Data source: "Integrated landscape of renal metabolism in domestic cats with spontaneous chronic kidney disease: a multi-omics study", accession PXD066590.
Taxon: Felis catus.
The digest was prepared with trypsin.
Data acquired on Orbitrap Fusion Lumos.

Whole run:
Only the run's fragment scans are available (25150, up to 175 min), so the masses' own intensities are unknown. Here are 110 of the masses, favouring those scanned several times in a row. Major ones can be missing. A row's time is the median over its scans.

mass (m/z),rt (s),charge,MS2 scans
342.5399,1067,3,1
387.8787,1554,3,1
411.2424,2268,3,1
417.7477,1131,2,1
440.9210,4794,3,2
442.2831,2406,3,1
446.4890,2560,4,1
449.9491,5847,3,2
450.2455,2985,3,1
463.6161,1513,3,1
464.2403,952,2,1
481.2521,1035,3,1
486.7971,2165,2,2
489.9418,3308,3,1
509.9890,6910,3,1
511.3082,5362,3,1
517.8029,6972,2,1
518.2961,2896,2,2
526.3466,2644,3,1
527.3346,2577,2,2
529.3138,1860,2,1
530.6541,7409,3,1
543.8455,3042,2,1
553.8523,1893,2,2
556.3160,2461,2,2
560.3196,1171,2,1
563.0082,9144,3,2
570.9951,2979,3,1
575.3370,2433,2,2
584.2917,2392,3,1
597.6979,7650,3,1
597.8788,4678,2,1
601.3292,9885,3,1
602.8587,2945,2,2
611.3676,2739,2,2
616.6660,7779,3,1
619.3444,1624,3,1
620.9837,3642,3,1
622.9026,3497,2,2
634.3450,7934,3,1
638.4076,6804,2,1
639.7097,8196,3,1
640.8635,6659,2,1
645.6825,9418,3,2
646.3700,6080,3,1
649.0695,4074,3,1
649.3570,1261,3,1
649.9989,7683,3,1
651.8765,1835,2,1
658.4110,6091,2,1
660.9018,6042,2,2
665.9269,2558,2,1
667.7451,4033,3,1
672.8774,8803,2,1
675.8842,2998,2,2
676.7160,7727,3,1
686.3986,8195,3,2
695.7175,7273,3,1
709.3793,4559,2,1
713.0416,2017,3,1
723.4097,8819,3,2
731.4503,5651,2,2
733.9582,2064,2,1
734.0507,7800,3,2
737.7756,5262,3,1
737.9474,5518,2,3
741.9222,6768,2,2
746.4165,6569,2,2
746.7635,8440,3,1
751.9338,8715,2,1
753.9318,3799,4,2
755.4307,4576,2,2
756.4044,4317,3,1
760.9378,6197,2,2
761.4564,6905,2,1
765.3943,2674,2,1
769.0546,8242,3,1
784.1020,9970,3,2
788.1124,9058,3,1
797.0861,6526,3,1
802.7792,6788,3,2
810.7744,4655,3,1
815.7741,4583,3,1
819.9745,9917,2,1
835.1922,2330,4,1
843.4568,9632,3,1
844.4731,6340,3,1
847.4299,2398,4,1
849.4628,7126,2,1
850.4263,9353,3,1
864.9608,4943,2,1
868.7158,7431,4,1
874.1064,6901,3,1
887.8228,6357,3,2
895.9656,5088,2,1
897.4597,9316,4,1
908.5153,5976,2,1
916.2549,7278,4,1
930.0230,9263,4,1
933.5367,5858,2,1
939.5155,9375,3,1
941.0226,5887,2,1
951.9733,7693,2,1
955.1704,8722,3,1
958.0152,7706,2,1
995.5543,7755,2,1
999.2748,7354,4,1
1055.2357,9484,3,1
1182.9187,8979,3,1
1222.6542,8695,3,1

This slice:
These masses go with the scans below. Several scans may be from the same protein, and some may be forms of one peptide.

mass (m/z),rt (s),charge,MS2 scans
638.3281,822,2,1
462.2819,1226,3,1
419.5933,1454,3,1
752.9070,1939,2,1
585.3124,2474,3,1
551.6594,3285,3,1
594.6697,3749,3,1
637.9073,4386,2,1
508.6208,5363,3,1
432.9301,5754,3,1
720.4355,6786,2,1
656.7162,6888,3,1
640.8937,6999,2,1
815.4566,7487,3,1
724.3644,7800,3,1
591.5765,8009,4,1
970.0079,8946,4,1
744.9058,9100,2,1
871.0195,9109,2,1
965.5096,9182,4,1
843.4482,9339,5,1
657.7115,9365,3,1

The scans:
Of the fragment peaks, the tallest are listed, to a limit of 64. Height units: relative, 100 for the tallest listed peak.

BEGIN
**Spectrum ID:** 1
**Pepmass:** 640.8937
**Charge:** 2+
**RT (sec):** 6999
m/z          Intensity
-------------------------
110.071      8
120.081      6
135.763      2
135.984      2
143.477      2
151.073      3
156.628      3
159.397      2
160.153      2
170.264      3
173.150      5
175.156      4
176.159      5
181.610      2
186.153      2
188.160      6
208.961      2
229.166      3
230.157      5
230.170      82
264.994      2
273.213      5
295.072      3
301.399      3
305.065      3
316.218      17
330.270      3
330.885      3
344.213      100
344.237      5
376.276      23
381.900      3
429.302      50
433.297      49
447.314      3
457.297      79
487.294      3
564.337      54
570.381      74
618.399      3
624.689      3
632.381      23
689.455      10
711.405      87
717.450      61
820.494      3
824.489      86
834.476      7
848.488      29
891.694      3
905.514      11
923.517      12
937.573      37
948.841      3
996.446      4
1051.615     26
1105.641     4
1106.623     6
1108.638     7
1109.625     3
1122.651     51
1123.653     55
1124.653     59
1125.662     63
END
Call: [TMT6plex]-NILFMGK[TMT6plex] [0.99]
From: Serpin domain-containing protein (SERPINA4, A0ABI7Y024)
Fragment ions:
* 376.276 = y1+
* 433.297 = y2+
* 564.337 = y3+
* 711.405 = y4+
* 824.489 = y5+
* 937.573 = y6+
* 344.213 = b1+
* 457.297 = b2+
* 570.381 = b3+
* 717.450 = b4+
* 848.488 = b5+
* 905.514 = b6+
* 316.218 = a1+
* 429.302 = a2+
* 689.455 = a4+
* 820.494 = a5+
* 632.381 = precursor-NH3++
* 120.081 = imm(F)
* 230.170 = whole tag

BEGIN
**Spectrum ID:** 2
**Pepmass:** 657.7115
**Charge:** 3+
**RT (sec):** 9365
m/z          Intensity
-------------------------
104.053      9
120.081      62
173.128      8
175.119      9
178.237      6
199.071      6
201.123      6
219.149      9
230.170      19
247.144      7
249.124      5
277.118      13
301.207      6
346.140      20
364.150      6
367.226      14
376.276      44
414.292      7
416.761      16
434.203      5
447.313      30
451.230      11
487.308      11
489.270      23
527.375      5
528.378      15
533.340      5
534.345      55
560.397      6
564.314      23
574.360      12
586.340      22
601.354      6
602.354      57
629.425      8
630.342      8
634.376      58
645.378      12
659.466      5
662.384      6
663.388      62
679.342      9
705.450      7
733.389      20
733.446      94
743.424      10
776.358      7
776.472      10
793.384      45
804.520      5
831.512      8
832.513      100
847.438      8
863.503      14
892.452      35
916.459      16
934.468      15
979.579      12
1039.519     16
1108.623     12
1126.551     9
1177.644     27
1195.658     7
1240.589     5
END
Call: [TMT6plex]-GSIFVVFESIESAK[TMT6plex] [0.99]
From: Small RNA binding exonuclease protection factor La (SSB, A0ABI7ZJN1)
Fragment ions:
* 376.276 = y1+
* 447.313 = y2+
* 534.345 = y3+
* 663.388 = y4+
* 776.472 = y5+
* 863.503 = y6+
* 487.308 = b3+
* 634.376 = b4+
* 733.446 = b5+
* 832.513 = b6+
* 979.579 = b7+
* 1108.623 = b8+
* 1195.658 = b9+
* 645.378 = y4-H2O+
* 1177.644 = b9-H2O+
* 705.450 = a5+
* 804.520 = a6+
* 173.128 = int. SI-CO
* 201.123 = int. SI
* 219.149 = int. FV-CO
* 247.144 = int. FV
* 249.124 = int. FE-CO
* 277.118 = int. FE
* 346.140 = int. FES-H2O
* 364.150 = int. FES
* 120.081 = imm(F)
* 230.170 = whole tag

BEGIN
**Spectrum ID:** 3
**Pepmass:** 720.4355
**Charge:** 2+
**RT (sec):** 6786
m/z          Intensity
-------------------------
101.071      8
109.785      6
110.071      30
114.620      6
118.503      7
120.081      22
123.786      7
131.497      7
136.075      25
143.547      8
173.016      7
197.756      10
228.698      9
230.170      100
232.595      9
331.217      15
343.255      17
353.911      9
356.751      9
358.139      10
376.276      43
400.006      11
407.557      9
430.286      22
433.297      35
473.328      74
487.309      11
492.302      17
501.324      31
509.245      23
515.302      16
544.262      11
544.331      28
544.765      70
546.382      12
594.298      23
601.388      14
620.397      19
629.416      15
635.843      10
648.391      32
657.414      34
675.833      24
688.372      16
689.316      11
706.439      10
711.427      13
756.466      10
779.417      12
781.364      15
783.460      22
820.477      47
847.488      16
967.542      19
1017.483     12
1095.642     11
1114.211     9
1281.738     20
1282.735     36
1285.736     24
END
Call: [TMT6plex]-TVNIYFPK[TMT6plex] [0.99]
From: Phospholipase A2 activating protein (PLAA, A0ABI7YV21)
Fragment ions:
* 376.276 = y1+
* 473.328 = y2+
* 620.397 = y3+
* 783.460 = y4+
* 331.217 = b1+
* 430.286 = b2+
* 544.331 = b3+
* 657.414 = b4+
* 820.477 = b5+
* 967.542 = b6+
* 629.416 = a4+
* 711.427 = precursor-H2O++
* 120.081 = imm(F)
* 136.075 = imm(Y)
* 230.170 = whole tag

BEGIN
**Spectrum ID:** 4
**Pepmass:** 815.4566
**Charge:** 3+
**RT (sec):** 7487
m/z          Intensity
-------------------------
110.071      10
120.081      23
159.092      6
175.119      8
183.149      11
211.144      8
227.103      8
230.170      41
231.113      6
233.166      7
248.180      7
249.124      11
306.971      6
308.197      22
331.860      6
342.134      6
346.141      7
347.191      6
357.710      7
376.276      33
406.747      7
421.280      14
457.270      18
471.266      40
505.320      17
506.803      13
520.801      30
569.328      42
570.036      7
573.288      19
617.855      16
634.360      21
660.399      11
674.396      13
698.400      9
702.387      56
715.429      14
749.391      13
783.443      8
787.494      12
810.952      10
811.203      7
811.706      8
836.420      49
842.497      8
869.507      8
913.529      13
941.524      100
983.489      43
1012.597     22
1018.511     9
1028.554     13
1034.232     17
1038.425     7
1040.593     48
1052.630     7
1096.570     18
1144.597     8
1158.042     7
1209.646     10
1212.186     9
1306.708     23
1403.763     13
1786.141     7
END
Call: [TMT6plex]-RETVPEVPPLLFSDEEK[TMT6plex] at M+1 [0.99]
From: FAM21/CAPZIP domain-containing protein (LOC101096765, A0ABI7WTT3)
Fragment ions:
* 376.276 = y1+
* 505.320 = y2+
* 634.360 = y3+
* 749.391 = y4+
* 836.420 = y5+
* 983.489 = y6+
* 1096.570 = y7+
* 1209.646 = y8+
* 1306.708 = y9+
* 1403.763 = y10+
* 702.387 = y10++
* 715.429 = b4+
* 406.747 = b5++
* 941.524 = b6+
* 471.266 = b6++
* 1040.593 = b7+
* 520.801 = b7++
* 569.328 = b8++
* 617.855 = b9++
* 674.396 = b10++
* 698.400 = b4-NH3+
* 913.529 = a6+
* 1012.597 = a7+
* 183.149 = int. PL-CO
* 211.144 = int. PL
* 227.103 = int. PE
* 308.197 = int. PPL
* 421.280 = int. PPLL
* 120.081 = imm(F)
* 230.170 = whole tag

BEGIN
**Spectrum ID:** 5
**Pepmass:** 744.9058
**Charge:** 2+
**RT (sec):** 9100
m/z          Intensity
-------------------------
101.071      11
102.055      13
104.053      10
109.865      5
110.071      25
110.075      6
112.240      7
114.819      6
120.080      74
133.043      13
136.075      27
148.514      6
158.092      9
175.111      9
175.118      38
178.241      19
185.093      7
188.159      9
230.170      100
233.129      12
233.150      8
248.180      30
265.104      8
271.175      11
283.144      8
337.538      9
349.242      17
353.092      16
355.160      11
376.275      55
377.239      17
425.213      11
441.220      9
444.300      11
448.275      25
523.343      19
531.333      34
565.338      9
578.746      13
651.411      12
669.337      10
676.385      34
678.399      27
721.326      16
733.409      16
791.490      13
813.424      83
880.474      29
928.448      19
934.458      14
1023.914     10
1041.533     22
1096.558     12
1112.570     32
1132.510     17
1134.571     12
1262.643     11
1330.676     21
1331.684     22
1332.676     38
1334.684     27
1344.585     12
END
Call: [TMT6plex]-FALDGFFSSIR [0.99]
From: 11-beta-hydroxysteroid dehydrogenase 1 (HSD11B1, A0ABI7W8E6)
Fragment ions:
* 175.118 = y1+
* 813.424 = y7+
* 928.448 = y8+
* 1041.533 = y9+
* 1112.570 = y10+
* 377.239 = b1+
* 448.275 = b2+
* 676.385 = b4+
* 733.409 = b5+
* 880.474 = b6+
* 158.092 = y1-NH3+
* 271.175 = y2-NH3+
* 1096.558 = b8-H2O+
* 349.242 = a1+
* 120.080 = imm(F)
* 230.170 = whole tag

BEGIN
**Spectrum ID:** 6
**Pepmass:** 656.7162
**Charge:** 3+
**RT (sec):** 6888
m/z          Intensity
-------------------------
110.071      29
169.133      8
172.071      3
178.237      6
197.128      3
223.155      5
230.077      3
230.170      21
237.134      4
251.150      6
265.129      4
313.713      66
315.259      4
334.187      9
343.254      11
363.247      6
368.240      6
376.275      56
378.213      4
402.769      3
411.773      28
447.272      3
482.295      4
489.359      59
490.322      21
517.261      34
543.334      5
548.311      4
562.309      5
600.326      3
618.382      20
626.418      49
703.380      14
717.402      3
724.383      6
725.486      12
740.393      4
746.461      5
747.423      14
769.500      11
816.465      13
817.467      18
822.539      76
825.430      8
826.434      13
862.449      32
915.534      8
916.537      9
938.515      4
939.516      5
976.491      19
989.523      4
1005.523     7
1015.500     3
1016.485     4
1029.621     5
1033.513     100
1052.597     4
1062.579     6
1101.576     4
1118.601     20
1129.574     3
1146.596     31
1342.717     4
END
Call: [TMT6plex]-ALELLHGC[Carbamidomethyl]VQELK[TMT6plex] [0.98]
From: Trafficking protein particle complex 10 (TRAPPC10, A0ABI7YYS2)
Fragment ions:
* 376.275 = y1+
* 489.359 = y2+
* 746.461 = y4+
* 1062.579 = y7+
* 600.326 = y8++
* 543.334 = b3+
* 769.500 = b5+
* 482.295 = b7++
* 562.309 = b8++
* 740.393 = b11++
* 110.071 = imm(H)
* 230.170 = whole tag
Probably mixed in: [TMT6plex]-SVTGEIVLITGAGHGIGR [z=3] - b5+ 703.380, y8+ 724.383, b6+ 816.465, y9+ 825.430, b7+ 915.534, y10+ 938.515

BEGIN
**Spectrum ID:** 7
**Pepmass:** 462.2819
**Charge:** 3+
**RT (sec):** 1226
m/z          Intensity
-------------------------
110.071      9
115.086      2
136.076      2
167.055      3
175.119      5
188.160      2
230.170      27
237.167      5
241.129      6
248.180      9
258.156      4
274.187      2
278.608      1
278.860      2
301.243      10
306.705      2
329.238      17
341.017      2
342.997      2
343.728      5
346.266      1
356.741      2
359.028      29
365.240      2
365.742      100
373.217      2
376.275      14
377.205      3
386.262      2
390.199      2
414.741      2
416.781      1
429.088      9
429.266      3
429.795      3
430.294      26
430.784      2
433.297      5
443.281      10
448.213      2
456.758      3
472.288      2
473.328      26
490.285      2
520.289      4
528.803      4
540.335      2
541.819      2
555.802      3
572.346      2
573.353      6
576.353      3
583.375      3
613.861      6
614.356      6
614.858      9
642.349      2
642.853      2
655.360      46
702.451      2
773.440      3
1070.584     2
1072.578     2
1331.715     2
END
Call: [TMT6plex]-VNPDTRPK[TMT6plex] [0.99]
From: SURF1-like protein (SURF1, A0ABI7VTM7)
Fragment ions:
* 376.275 = y1+
* 473.328 = y2+
* 237.167 = y2++
* 365.742 = y4++
* 528.803 = y7++
* 329.238 = b1+
* 443.281 = b2+
* 540.335 = b3+
* 655.360 = b4+
* 456.758 = b6++
* 306.705 = y3-NH3++
* 356.741 = y4-H2O++
* 414.741 = y5-NH3++
* 520.289 = y7-NH3++
* 301.243 = a1+
* 258.156 = int. TR
* 230.170 = whole tag

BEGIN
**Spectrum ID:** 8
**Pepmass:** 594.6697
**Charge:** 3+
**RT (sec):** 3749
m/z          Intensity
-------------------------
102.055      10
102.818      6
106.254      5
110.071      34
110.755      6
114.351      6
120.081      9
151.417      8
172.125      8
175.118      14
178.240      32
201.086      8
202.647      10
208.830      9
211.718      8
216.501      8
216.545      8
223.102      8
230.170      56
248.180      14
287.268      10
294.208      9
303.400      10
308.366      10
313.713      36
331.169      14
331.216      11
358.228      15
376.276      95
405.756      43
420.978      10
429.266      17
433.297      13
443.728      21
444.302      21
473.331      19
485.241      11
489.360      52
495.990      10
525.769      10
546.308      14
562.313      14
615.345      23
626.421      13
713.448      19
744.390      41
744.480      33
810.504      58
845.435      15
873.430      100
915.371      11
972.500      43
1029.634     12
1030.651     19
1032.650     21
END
Call: [TMT6plex]-QAWEEVPSHIK[TMT6plex] [0.99]
From: Hydroxysteroid 17-beta dehydrogenase 6 (HSD17B6, A0ABI7X751)
Fragment ions:
* 376.276 = y1+
* 489.360 = y2+
* 626.421 = y3+
* 313.713 = y3++
* 713.448 = y4+
* 810.504 = y5+
* 405.756 = y5++
* 358.228 = b1+
* 429.266 = b2+
* 615.345 = b3+
* 744.390 = b4+
* 873.430 = b5+
* 972.500 = b6+
* 845.435 = a5+
* 102.055 = imm(E)
* 110.071 = imm(H)
* 230.170 = whole tag

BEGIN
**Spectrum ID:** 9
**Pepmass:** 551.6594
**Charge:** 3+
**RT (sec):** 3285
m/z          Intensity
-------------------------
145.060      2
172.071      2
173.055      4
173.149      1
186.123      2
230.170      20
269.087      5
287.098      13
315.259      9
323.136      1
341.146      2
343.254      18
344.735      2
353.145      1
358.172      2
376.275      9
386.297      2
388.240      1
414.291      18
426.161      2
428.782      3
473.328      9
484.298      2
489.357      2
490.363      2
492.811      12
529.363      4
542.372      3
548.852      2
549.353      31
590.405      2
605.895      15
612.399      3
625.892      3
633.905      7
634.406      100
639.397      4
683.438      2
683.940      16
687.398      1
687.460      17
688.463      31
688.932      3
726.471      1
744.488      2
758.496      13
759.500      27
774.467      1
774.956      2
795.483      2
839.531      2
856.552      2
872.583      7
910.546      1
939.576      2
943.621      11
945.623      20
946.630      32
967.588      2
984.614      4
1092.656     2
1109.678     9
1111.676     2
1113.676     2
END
Call: DGNVGLIQLNRPK[TMT6plex] [0.99]
From: Enoyl-CoA hydratase, mitochondrial (A0ABI7X9J1)
Fragment ions:
* 376.275 = y1+
* 473.328 = y2+
* 856.552 = y5+
* 428.782 = y5++
* 984.614 = y6+
* 492.811 = y6++
* 549.353 = y7++
* 605.895 = y8++
* 634.406 = y9++
* 683.940 = y10++
* 173.055 = b2+
* 287.098 = b3+
* 612.399 = y3-NH3+
* 839.531 = y5-NH3+
* 967.588 = y6-NH3+
* 484.298 = y6-NH3++
* 625.892 = y9-NH3++
* 269.087 = b3-H2O+
* 426.161 = b5-NH3+
* 145.060 = a2+
* 172.071 = int. GN
* 230.170 = whole tag

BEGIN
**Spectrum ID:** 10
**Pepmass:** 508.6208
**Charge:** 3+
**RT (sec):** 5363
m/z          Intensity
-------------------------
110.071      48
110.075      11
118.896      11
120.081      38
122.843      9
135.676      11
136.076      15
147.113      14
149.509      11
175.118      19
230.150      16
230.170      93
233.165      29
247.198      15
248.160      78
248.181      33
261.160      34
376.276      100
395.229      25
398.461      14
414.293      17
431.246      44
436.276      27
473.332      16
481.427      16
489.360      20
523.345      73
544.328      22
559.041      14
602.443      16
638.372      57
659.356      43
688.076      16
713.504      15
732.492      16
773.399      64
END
Call: [TMT6plex]-SNLDNIDFK[TMT6plex] [0.99]
From: Adenylosuccinate lyase (ADSL, A0ABI8ADP7)
Fragment ions:
* 376.276 = y1+
* 523.345 = y2+
* 638.372 = y3+
* 431.246 = b2+
* 544.328 = b3+
* 659.356 = b4+
* 773.399 = b5+
* 120.081 = imm(F)
* 230.170 = whole tag

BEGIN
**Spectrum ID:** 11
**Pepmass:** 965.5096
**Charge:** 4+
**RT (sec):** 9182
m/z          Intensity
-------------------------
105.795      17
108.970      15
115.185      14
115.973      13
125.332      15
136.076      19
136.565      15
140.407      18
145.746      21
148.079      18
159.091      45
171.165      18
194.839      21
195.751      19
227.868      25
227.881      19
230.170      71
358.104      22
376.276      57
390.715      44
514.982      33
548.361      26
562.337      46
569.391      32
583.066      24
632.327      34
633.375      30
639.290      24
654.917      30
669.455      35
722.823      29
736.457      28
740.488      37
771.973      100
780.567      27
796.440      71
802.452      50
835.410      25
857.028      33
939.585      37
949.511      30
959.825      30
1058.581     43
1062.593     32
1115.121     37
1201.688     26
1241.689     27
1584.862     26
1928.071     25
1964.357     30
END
Call: [TMT6plex]-K[TMT6plex]PVIAAVNGYALGGGC[Carbamidomethyl]ELAMMC[Carbamidomethyl]DIIYAGEK[TMT6plex] [0.90]
From: Enoyl-CoA hydratase, mitochondrial (A0ABI7X9J1)
Fragment ions:
* 376.276 = y1+
* 562.337 = y3+
* 633.375 = y4+
* 796.440 = y5+
* 569.391 = b7++
* 654.917 = b9++
* 736.457 = b10++
* 771.973 = b11++
* 857.028 = b13++
* 1058.581 = b17++
* 1115.121 = b18++
* 136.076 = imm(Y)
* 230.170 = whole tag

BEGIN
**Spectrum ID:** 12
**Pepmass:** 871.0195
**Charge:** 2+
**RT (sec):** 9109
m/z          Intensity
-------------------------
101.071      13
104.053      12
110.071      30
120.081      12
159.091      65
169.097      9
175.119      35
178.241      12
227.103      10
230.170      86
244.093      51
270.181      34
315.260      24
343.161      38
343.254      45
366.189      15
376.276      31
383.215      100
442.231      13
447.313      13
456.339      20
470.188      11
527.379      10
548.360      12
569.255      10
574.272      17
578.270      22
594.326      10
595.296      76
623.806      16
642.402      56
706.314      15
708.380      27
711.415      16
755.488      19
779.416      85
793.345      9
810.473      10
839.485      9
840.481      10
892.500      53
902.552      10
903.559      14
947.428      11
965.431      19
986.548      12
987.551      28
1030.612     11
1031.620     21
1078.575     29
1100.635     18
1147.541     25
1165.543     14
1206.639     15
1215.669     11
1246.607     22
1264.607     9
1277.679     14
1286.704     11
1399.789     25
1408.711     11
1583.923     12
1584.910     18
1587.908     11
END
Call: [TMT6plex]-IIADIFQYTAK[TMT6plex] [0.99]
From: Methylmalonyl-CoA mutase, mitochondrial (MMUT, A0ABI7YG47)
Fragment ions:
* 376.276 = y1+
* 447.313 = y2+
* 548.360 = y3+
* 839.485 = y5+
* 986.548 = y6+
* 343.254 = b1+
* 456.339 = b2+
* 527.379 = b3+
* 642.402 = b4+
* 755.488 = b5+
* 902.552 = b6+
* 1030.612 = b7+
* 315.260 = a1+
* 101.071 = imm(Q)
* 120.081 = imm(F)
* 230.170 = whole tag
* 840.481 = y5+ iso1

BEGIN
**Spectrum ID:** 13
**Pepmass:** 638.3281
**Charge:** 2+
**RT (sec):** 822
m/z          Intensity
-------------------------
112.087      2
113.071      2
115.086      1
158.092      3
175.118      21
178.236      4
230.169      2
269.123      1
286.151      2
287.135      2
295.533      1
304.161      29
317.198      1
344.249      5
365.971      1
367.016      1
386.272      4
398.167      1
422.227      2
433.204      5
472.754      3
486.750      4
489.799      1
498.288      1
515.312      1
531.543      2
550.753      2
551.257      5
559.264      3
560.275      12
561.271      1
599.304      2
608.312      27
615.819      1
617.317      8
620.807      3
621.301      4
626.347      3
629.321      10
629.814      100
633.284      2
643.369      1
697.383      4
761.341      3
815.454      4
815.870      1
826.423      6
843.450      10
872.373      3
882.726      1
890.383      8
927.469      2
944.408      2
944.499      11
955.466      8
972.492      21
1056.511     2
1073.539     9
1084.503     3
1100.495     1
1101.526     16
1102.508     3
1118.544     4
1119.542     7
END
Call: [TMT6plex]-REQAEEER [0.99]
From: ATPase inhibitor, mitochondrial (A0ABI7ZT71)
Fragment ions:
* 175.118 = y1+
* 304.161 = y2+
* 433.204 = y3+
* 633.284 = y5+
* 761.341 = y6+
* 890.383 = y7+
* 386.272 = b1+
* 515.312 = b2+
* 643.369 = b3+
* 843.450 = b5+
* 422.227 = b5++
* 972.492 = b6+
* 486.750 = b6++
* 1101.526 = b7+
* 158.092 = y1-NH3+
* 286.151 = y2-H2O+
* 287.135 = y2-NH3+
* 872.373 = y7-H2O+
* 498.288 = b2-NH3+
* 626.347 = b3-NH3+
* 697.383 = b4-NH3+
* 826.423 = b5-NH3+
* 955.466 = b6-NH3+
* 1084.503 = b7-NH3+
* 815.454 = a5+
* 944.499 = a6+
* 1073.539 = a7+
* 629.321 = precursor-H2O++
* 629.814 = precursor-NH3++
* 112.087 = imm(R-NH3)
* 230.169 = whole tag

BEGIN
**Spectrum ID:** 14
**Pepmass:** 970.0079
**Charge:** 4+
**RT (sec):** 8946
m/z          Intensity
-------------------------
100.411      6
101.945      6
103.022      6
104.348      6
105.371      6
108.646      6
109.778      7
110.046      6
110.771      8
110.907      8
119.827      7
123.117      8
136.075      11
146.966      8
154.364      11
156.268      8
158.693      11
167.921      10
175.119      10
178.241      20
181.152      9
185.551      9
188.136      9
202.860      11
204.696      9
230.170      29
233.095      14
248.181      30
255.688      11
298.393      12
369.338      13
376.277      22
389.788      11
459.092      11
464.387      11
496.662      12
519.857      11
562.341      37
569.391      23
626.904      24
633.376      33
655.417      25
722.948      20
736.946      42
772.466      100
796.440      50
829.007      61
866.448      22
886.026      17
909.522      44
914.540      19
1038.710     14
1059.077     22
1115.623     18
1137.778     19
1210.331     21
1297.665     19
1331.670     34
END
Call: [TMT6plex]-K[TMT6plex]PVIAAVN[Deamidated]GYALGGGC[Carbamidomethyl]ELAM[Oxidation]MC[Carbamidomethyl]DIIYAGEK[TMT6plex] at M+1 [0.90]
From: Enoyl-CoA hydratase, mitochondrial (A0ABI7X9J1)
Fragment ions:
* 376.277 = y1+
* 562.341 = y3+
* 633.376 = y4+
* 796.440 = y5+
* 909.522 = y6+
* 1297.665 = y9+
* 1038.710 = b6+
* 519.857 = b6++
* 1137.778 = b7+
* 569.391 = b7++
* 626.904 = b8++
* 655.417 = b9++
* 736.946 = b10++
* 772.466 = b11++
* 829.007 = b12++
* 886.026 = b14++
* 914.540 = b15++
* 1059.077 = b17++
* 1115.623 = b18++
* 136.075 = imm(Y)
* 230.170 = whole tag

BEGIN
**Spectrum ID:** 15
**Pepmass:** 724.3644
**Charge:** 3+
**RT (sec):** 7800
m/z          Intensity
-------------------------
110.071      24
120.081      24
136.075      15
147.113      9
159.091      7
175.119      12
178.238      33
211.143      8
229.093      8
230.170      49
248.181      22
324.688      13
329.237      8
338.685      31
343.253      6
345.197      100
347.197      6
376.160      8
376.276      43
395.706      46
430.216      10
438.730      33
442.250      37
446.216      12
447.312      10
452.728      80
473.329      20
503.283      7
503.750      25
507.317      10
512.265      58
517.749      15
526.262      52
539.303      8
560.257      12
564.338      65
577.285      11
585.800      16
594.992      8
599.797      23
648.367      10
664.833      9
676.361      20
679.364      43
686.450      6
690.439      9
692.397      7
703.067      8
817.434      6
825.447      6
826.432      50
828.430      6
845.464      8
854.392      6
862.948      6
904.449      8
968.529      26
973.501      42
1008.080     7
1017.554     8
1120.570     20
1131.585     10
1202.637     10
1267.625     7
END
Call: [TMT6plex]-DPPHNNFFFFDGMK[TMT6plex] [0.99]
From: SUMO-activating enzyme subunit 1 (SAE1, A0ABI8AEC6)
Fragment ions:
* 376.276 = y1+
* 507.317 = y2+
* 564.338 = y3+
* 679.364 = y4+
* 826.432 = y5+
* 973.501 = y6+
* 1120.570 = y7+
* 577.285 = y12+++
* 345.197 = b1+
* 442.250 = b2+
* 539.303 = b3+
* 676.361 = b4+
* 338.685 = b4++
* 395.706 = b5++
* 904.449 = b6+
* 452.728 = b6++
* 526.262 = b7++
* 599.797 = b8++
* 517.749 = b7-NH3++
* 648.367 = a4+
* 229.093 = int. NN
* 376.160 = int. NNF
* 446.216 = int. PPHN
* 560.257 = int. PPHNN
* 110.071 = imm(H)
* 120.081 = imm(F)
* 230.170 = whole tag

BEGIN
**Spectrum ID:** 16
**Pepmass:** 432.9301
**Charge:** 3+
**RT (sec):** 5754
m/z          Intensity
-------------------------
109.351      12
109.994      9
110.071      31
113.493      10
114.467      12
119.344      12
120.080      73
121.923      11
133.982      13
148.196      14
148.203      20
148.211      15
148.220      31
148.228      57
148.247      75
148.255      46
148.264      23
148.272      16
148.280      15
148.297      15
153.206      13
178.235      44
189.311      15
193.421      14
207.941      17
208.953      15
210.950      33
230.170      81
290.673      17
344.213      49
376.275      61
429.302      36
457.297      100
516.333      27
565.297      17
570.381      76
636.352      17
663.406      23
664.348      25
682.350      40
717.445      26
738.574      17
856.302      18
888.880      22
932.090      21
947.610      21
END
Against scan 1, this peptide measures about 16.00 Da heavier. The peaks in common include scan 1's b1+, b2+, b3+, b4+ and y1+.
Call: [TMT6plex]-NILFM[Oxidation]GK[TMT6plex] [0.95]
From: Serpin domain-containing protein (SERPINA4, A0ABI7Y024)
Fragment ions:
* 376.275 = y1+
* 290.673 = y3++
* 344.213 = b1+
* 457.297 = b2+
* 570.381 = b3+
* 717.445 = b4+
* 516.333 = y3-CH4SO+
* 663.406 = y4-CH4SO+
* 429.302 = a2+
* 120.080 = imm(F)
* 230.170 = whole tag

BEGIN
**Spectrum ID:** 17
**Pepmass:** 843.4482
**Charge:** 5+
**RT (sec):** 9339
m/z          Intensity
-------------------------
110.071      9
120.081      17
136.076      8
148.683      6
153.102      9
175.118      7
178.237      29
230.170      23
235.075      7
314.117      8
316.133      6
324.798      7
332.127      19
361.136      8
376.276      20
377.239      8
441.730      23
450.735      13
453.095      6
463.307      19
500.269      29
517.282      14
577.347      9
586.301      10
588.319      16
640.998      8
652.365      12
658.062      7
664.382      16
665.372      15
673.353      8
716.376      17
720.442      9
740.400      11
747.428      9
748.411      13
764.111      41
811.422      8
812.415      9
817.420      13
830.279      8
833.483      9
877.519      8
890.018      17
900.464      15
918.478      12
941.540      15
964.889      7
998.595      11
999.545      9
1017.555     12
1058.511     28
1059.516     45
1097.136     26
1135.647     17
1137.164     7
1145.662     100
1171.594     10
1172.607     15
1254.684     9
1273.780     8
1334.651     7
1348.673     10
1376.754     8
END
Call: [TMT6plex]-GTEAAGTTVMEAIPM[Oxidation]SMPPTIQFNK[TMT6plex]PFVIILYDR [0.55]; alternatively [TMT6plex]-GTEAAGTTVMEAIPMSM[Oxidation]PPTIQFNK[TMT6plex]PFVIILYDR [0.30]; alternatively another sequence or form [0.15]
The doubt is over which residue is modified.
From: Serpin domain-containing protein (SERPINA4, A0ABI7Y024)
Fragment ions (best match):
* 175.118 = y1+
* 1135.647 = y9+
* 877.519 = y12++
* 941.540 = y13++
* 1097.136 = y16++
* 1145.662 = y17++
* 764.111 = y17+++
* 1254.684 = y19++
* 1376.754 = y21++
* 517.282 = b3+
* 588.319 = b4+
* 716.376 = b6+
* 817.420 = b7+
* 918.478 = b8+
* 1017.555 = b9+
* 1348.673 = b12+
* 1137.164 = y17-NH3++
* 900.464 = b8-H2O+
* 999.545 = b9-H2O+
* 235.075 = int. M[Oxidation]S
* 314.117 = int. MEA-H2O
* 316.133 = int. SMP
* 332.127 = int. MEA
* 120.081 = imm(F)
* 136.076 = imm(Y)
* 230.170 = whole tag
Probably mixed in: [TMT6plex]-FFQSFGDLSSADAIM[Oxidation]SNSK[TMT6plex] [z=3] - y1+ 376.276, y2+ 463.307, y3+ 577.347, b3+ 652.365, y4+ 664.382, y5+ 811.422, b7+ 1058.511, b8+ 1171.594

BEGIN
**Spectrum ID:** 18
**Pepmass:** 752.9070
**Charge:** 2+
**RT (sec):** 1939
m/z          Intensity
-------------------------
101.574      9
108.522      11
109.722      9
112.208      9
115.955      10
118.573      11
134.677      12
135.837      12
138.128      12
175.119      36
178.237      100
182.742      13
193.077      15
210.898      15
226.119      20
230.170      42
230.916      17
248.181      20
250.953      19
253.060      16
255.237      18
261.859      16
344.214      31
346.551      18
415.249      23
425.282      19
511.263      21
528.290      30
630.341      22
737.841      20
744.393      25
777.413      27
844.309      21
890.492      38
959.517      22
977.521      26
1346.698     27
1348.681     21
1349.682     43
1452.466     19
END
Call: [TMT6plex]-NANTFISPQQR [0.99]
From: Matrix Gla protein (MGP, A0ABI7ZVR7)
Fragment ions:
* 175.119 = y1+
* 528.290 = y4+
* 344.214 = b1+
* 415.249 = b2+
* 630.341 = b4+
* 777.413 = b5+
* 890.492 = b6+
* 977.521 = b7+
* 511.263 = y4-NH3+
* 959.517 = b7-H2O+
* 744.393 = precursor-NH3++
* 230.170 = whole tag

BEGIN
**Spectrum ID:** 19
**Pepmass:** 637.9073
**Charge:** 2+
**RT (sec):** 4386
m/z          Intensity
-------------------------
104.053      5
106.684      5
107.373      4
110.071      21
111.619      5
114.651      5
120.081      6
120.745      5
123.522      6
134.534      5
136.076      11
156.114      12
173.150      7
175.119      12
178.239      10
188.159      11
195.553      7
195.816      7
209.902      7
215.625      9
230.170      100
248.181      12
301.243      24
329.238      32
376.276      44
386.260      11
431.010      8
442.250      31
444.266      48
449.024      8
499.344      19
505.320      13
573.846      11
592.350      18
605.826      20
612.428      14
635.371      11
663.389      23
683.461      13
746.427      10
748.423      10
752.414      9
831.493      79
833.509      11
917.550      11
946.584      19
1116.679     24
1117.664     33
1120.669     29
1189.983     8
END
Call: [TMT6plex]-VGLLASEK[TMT6plex] [0.99]
From: Glucosylceramidase (GBA, A0ABI7WYW2)
Fragment ions:
* 376.276 = y1+
* 505.320 = y2+
* 592.350 = y3+
* 663.389 = y4+
* 946.584 = y7+
* 329.238 = b1+
* 386.260 = b2+
* 499.344 = b3+
* 612.428 = b4+
* 683.461 = b5+
* 301.243 = a1+
* 230.170 = whole tag

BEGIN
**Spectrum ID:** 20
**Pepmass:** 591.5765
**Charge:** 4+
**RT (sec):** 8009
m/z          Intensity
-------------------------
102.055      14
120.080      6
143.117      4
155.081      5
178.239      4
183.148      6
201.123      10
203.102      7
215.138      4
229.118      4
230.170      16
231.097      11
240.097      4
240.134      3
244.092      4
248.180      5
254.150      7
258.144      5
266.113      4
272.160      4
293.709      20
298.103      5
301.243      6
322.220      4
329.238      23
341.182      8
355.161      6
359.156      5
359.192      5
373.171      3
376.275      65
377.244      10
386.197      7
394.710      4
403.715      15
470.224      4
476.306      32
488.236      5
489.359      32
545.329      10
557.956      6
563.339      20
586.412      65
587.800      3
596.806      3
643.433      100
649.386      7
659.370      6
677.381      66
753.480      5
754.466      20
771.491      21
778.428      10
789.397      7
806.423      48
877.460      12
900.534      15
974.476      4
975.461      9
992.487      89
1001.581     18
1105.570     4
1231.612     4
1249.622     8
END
Call: [TMT6plex]-VFSNEADLSGITEQGPLK[TMT6plex] [0.99]
From: Serpin domain-containing protein (SERPINA4, A0ABI7Y024)
Fragment ions:
* 376.275 = y1+
* 489.359 = y2+
* 586.412 = y3+
* 293.709 = y3++
* 643.433 = y4+
* 322.220 = y4++
* 771.491 = y5+
* 900.534 = y6+
* 1001.581 = y7+
* 329.238 = b1+
* 476.306 = b2+
* 563.339 = b3+
* 677.381 = b4+
* 806.423 = b5+
* 877.460 = b6+
* 992.487 = b7+
* 1105.570 = b8+
* 1249.622 = b10+
* 754.466 = y5-NH3+
* 545.329 = b3-H2O+
* 659.370 = b4-H2O+
* 789.397 = b5-NH3+
* 974.476 = b7-H2O+
* 975.461 = b7-NH3+
* 1231.612 = b10-H2O+
* 301.243 = a1+
* 649.386 = a4+
* 778.428 = a5+
* 155.081 = int. GP
* 201.123 = int. LS
* 203.102 = int. TE-CO
* 215.138 = int. IT
* 229.118 = int. DL
* 231.097 = int. TE
* 240.134 = int. LSG-H2O
* 244.092 = int. NE
* 254.150 = int. GIT-H2O
* 258.144 = int. LSG
* 272.160 = int. GIT
* 359.156 = int. TEQ
* 359.192 = int. SGIT
* 373.171 = int. DLSG
* 102.055 = imm(E)
* 120.080 = imm(F)
* 230.170 = whole tag

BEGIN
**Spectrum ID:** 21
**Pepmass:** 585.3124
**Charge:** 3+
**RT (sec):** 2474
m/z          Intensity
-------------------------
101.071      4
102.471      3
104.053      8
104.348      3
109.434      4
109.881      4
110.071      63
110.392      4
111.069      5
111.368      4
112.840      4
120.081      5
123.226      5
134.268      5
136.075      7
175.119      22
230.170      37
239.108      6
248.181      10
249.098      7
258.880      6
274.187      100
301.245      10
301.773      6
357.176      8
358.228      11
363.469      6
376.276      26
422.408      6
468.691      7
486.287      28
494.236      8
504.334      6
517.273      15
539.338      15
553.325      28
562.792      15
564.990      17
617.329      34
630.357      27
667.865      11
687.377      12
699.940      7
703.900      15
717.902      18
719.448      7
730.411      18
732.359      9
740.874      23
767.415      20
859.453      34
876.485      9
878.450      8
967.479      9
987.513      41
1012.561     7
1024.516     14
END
Call: [TMT6plex]-QQMLEQHLQDVR [0.99]
From: Signal transducer and activator of transcription (STAT3, A0ABI7ZCK2)
Fragment ions:
* 175.119 = y1+
* 274.187 = y2+
* 517.273 = y4+
* 630.357 = y5+
* 767.415 = y6+
* 1024.516 = y8+
* 358.228 = b1+
* 486.287 = b2+
* 617.329 = b3+
* 730.411 = b4+
* 859.453 = b5+
* 987.513 = b6+
* 562.792 = b7++
* 740.874 = b10++
* 878.450 = y7-NH3+
* 732.359 = b10-NH3++
* 357.176 = int. LQD
* 494.236 = int. HLQD
* 101.071 = imm(Q)
* 104.053 = imm(M)
* 110.071 = imm(H)
* 230.170 = whole tag

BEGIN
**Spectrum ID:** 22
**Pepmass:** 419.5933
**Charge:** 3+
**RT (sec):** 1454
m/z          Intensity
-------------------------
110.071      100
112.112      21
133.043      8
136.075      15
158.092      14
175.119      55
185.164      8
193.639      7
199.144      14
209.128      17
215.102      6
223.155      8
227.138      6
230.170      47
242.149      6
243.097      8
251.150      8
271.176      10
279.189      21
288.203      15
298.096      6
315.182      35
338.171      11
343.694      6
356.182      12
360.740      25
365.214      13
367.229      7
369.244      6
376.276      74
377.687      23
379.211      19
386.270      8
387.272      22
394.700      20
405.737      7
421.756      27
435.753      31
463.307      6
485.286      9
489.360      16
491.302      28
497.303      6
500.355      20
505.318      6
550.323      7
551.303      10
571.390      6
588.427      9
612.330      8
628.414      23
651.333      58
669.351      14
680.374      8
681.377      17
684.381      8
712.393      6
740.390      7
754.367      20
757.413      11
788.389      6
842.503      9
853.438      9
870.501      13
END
Call: [TMT6plex]-RQDGALVLR [0.99]
From: Alpha-methylacyl-CoA racemase (SLC45A2, A0ABI7Y157)
Fragment ions:
* 175.119 = y1+
* 288.203 = y2+
* 387.272 = y3+
* 500.355 = y4+
* 571.390 = y5+
* 628.414 = y6+
* 386.270 = b1+
* 193.639 = b1++
* 315.182 = b3++
* 343.694 = b4++
* 757.413 = b5+
* 379.211 = b5++
* 870.501 = b6+
* 435.753 = b6++
* 485.286 = b7++
* 158.092 = y1-NH3+
* 271.176 = y2-NH3+
* 497.303 = b2-NH3+
* 612.330 = b3-NH3+
* 669.351 = b4-NH3+
* 740.390 = b5-NH3+
* 842.503 = a6+
* 242.149 = int. GAL
* 230.170 = whole tag

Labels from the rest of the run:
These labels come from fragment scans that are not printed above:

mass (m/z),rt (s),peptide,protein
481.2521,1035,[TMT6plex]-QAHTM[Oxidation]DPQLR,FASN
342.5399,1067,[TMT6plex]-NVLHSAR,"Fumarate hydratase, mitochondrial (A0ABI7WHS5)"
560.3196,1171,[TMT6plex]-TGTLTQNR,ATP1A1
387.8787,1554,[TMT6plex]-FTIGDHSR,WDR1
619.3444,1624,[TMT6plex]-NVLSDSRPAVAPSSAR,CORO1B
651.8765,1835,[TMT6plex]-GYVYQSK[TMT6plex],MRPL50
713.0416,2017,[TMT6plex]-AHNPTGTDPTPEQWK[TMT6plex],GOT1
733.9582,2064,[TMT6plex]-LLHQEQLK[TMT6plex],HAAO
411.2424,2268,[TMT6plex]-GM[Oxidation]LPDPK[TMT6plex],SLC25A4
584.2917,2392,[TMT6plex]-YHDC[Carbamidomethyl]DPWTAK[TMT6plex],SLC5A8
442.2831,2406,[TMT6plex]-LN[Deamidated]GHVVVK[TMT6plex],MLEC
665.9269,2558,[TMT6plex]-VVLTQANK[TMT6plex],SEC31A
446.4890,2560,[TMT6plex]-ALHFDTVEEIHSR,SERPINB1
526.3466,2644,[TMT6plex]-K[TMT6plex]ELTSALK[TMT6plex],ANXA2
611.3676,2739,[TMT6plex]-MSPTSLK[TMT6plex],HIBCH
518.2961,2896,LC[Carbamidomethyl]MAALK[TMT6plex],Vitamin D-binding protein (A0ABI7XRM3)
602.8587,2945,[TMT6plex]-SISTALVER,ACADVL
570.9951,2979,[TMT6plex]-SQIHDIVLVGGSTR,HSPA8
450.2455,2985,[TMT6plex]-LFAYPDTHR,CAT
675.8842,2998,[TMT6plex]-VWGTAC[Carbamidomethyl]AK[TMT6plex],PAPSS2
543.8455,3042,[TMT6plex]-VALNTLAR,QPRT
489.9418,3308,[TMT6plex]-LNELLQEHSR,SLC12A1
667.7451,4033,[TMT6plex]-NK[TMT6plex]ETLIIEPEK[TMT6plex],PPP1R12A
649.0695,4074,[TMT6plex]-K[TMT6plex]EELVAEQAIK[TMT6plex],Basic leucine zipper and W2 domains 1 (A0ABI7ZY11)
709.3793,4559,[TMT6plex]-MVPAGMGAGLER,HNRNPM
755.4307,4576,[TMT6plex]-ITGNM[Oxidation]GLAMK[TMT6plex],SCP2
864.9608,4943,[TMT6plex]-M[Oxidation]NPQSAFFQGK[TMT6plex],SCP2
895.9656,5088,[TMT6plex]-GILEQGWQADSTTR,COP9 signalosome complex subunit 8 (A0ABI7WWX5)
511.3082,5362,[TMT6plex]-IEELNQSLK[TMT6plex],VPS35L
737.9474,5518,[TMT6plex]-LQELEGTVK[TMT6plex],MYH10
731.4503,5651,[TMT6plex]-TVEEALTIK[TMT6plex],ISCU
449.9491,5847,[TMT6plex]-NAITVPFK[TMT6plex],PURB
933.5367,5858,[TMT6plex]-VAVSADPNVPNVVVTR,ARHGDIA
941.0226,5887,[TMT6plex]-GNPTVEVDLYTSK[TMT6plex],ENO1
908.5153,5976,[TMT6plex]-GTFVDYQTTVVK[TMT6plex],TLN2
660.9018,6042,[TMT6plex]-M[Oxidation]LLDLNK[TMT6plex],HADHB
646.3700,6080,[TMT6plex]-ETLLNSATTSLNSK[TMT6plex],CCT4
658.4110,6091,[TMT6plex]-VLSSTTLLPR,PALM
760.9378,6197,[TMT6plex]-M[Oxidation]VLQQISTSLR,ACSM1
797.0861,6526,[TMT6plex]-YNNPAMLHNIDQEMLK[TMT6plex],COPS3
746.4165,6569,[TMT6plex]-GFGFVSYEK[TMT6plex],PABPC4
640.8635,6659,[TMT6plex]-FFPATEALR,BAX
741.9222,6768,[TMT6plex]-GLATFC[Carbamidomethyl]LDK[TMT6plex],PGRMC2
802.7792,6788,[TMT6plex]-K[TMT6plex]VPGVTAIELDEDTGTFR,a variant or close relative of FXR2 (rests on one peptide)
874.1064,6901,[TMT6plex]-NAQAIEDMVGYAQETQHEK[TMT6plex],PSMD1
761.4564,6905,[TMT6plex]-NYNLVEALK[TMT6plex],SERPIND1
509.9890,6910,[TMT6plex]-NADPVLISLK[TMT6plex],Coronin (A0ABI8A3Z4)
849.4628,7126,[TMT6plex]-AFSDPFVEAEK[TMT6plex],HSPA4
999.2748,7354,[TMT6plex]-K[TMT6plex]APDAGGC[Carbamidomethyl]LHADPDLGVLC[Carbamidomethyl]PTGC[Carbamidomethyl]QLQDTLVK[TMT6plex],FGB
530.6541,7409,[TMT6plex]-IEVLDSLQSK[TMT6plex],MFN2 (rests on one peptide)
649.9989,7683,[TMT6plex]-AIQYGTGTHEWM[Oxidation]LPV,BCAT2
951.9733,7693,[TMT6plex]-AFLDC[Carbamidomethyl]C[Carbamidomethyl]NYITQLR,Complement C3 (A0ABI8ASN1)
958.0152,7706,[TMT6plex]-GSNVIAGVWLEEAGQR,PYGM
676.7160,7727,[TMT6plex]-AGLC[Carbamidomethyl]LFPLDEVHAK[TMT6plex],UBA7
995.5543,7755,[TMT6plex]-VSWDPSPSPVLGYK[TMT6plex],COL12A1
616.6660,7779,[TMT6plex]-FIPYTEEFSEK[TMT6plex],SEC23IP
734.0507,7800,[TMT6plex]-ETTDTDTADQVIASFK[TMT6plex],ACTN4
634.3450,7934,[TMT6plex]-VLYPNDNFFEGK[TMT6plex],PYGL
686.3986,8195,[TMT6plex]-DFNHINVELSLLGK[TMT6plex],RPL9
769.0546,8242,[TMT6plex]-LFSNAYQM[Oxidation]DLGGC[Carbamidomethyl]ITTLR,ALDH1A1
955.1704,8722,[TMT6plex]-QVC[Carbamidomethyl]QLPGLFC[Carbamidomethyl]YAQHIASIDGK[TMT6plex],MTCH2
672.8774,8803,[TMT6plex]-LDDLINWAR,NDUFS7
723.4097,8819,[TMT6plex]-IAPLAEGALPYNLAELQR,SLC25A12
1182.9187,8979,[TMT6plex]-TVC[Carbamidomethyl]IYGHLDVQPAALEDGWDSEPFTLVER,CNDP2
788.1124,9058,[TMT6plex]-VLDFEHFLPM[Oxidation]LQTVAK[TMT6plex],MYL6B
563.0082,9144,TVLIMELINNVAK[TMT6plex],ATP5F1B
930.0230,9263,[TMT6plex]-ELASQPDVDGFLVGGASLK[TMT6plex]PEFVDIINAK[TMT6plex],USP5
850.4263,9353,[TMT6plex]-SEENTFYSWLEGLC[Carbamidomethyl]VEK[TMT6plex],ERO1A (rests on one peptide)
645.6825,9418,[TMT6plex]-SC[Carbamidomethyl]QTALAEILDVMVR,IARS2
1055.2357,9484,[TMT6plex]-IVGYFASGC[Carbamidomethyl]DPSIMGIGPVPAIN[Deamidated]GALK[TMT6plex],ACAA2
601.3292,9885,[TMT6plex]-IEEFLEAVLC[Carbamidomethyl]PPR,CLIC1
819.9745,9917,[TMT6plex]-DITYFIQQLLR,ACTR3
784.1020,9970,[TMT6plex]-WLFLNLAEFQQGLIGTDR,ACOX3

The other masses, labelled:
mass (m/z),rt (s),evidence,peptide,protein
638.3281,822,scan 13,[TMT6plex]-REQAEEER,"ATPase inhibitor, mitochondrial (A0ABI7ZT71)"
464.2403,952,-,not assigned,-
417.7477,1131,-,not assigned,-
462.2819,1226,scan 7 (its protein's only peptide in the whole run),[TMT6plex]-VNPDTRPK[TMT6plex],SURF1 (rests on one peptide)
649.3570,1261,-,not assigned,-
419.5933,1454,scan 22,[TMT6plex]-RQDGALVLR,SLC45A2
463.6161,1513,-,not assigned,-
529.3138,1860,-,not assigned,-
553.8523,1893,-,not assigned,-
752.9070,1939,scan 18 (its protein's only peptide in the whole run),[TMT6plex]-NANTFISPQQR,MGP (rests on one peptide)
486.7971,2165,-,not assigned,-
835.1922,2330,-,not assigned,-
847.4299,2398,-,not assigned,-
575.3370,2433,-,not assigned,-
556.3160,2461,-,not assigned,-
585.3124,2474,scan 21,[TMT6plex]-QQMLEQHLQDVR,STAT3
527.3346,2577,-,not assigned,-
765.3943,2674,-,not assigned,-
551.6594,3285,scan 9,DGNVGLIQLNRPK[TMT6plex],"Enoyl-CoA hydratase, mitochondrial (A0ABI7X9J1)"
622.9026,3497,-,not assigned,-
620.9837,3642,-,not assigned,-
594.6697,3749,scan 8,[TMT6plex]-QAWEEVPSHIK[TMT6plex],HSD17B6
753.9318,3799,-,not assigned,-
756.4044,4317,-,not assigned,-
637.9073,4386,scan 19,[TMT6plex]-VGLLASEK[TMT6plex],GBA
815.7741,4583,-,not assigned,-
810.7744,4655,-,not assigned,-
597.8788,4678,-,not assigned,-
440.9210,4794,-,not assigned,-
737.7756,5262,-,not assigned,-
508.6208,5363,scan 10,[TMT6plex]-SNLDNIDFK[TMT6plex],ADSL
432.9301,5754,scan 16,[TMT6plex]-NILFM[Oxidation]GK[TMT6plex],SERPINA4
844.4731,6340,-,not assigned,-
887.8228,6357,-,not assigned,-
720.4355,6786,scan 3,[TMT6plex]-TVNIYFPK[TMT6plex],PLAA
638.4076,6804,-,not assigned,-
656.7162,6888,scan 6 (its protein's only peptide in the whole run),[TMT6plex]-ALELLHGC[Carbamidomethyl]VQELK[TMT6plex],TRAPPC10 (rests on one peptide)
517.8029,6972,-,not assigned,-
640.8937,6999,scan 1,[TMT6plex]-NILFMGK[TMT6plex],SERPINA4
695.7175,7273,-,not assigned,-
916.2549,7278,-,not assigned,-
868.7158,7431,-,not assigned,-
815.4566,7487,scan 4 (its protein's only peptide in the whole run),[TMT6plex]-RETVPEVPPLLFSDEEK[TMT6plex] at M+1,FAM21/CAPZIP domain-containing protein (A0ABI7WTT3) (rests on one peptide)
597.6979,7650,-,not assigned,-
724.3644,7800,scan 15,[TMT6plex]-DPPHNNFFFFDGMK[TMT6plex],SAE1
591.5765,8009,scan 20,[TMT6plex]-VFSNEADLSGITEQGPLK[TMT6plex],SERPINA4
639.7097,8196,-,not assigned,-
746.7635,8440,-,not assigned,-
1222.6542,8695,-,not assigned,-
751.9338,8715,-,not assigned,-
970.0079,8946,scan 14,[TMT6plex]-K[TMT6plex]PVIAAVN[Deamidated]GYALGGGC[Carbamidomethyl]ELAM[Oxidation]MC[Carbamidomethyl]DIIYAGEK[TMT6plex] at M+1,"Enoyl-CoA hydratase, mitochondrial (A0ABI7X9J1)"
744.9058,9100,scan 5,[TMT6plex]-FALDGFFSSIR,HSD11B1
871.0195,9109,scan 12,[TMT6plex]-IIADIFQYTAK[TMT6plex],MMUT
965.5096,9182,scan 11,[TMT6plex]-K[TMT6plex]PVIAAVNGYALGGGC[Carbamidomethyl]ELAMMC[Carbamidomethyl]DIIYAGEK[TMT6plex],"Enoyl-CoA hydratase, mitochondrial (A0ABI7X9J1)"
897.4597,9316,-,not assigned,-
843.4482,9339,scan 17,[TMT6plex]-GTEAAGTTVMEAIPM[Oxidation]SMPPTIQFNK[TMT6plex]PFVIILYDR (site uncertain),SERPINA4
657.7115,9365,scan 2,[TMT6plex]-GSIFVVFESIESAK[TMT6plex],SSB
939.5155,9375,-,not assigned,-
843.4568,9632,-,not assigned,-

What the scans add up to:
- Scans 1, 16, 17 and 20: 3 peptides of Serpin domain-containing protein (SERPINA4, A0ABI7Y024). These scans cover residues 402-419, 435-468 and 472-478 of its 500 residues.
- Scans 9, 11 and 14: 2 peptides of Enoyl-CoA hydratase, mitochondrial (A0ABI7X9J1). These scans cover residues 268-280 and 352-381 of its 514 residues.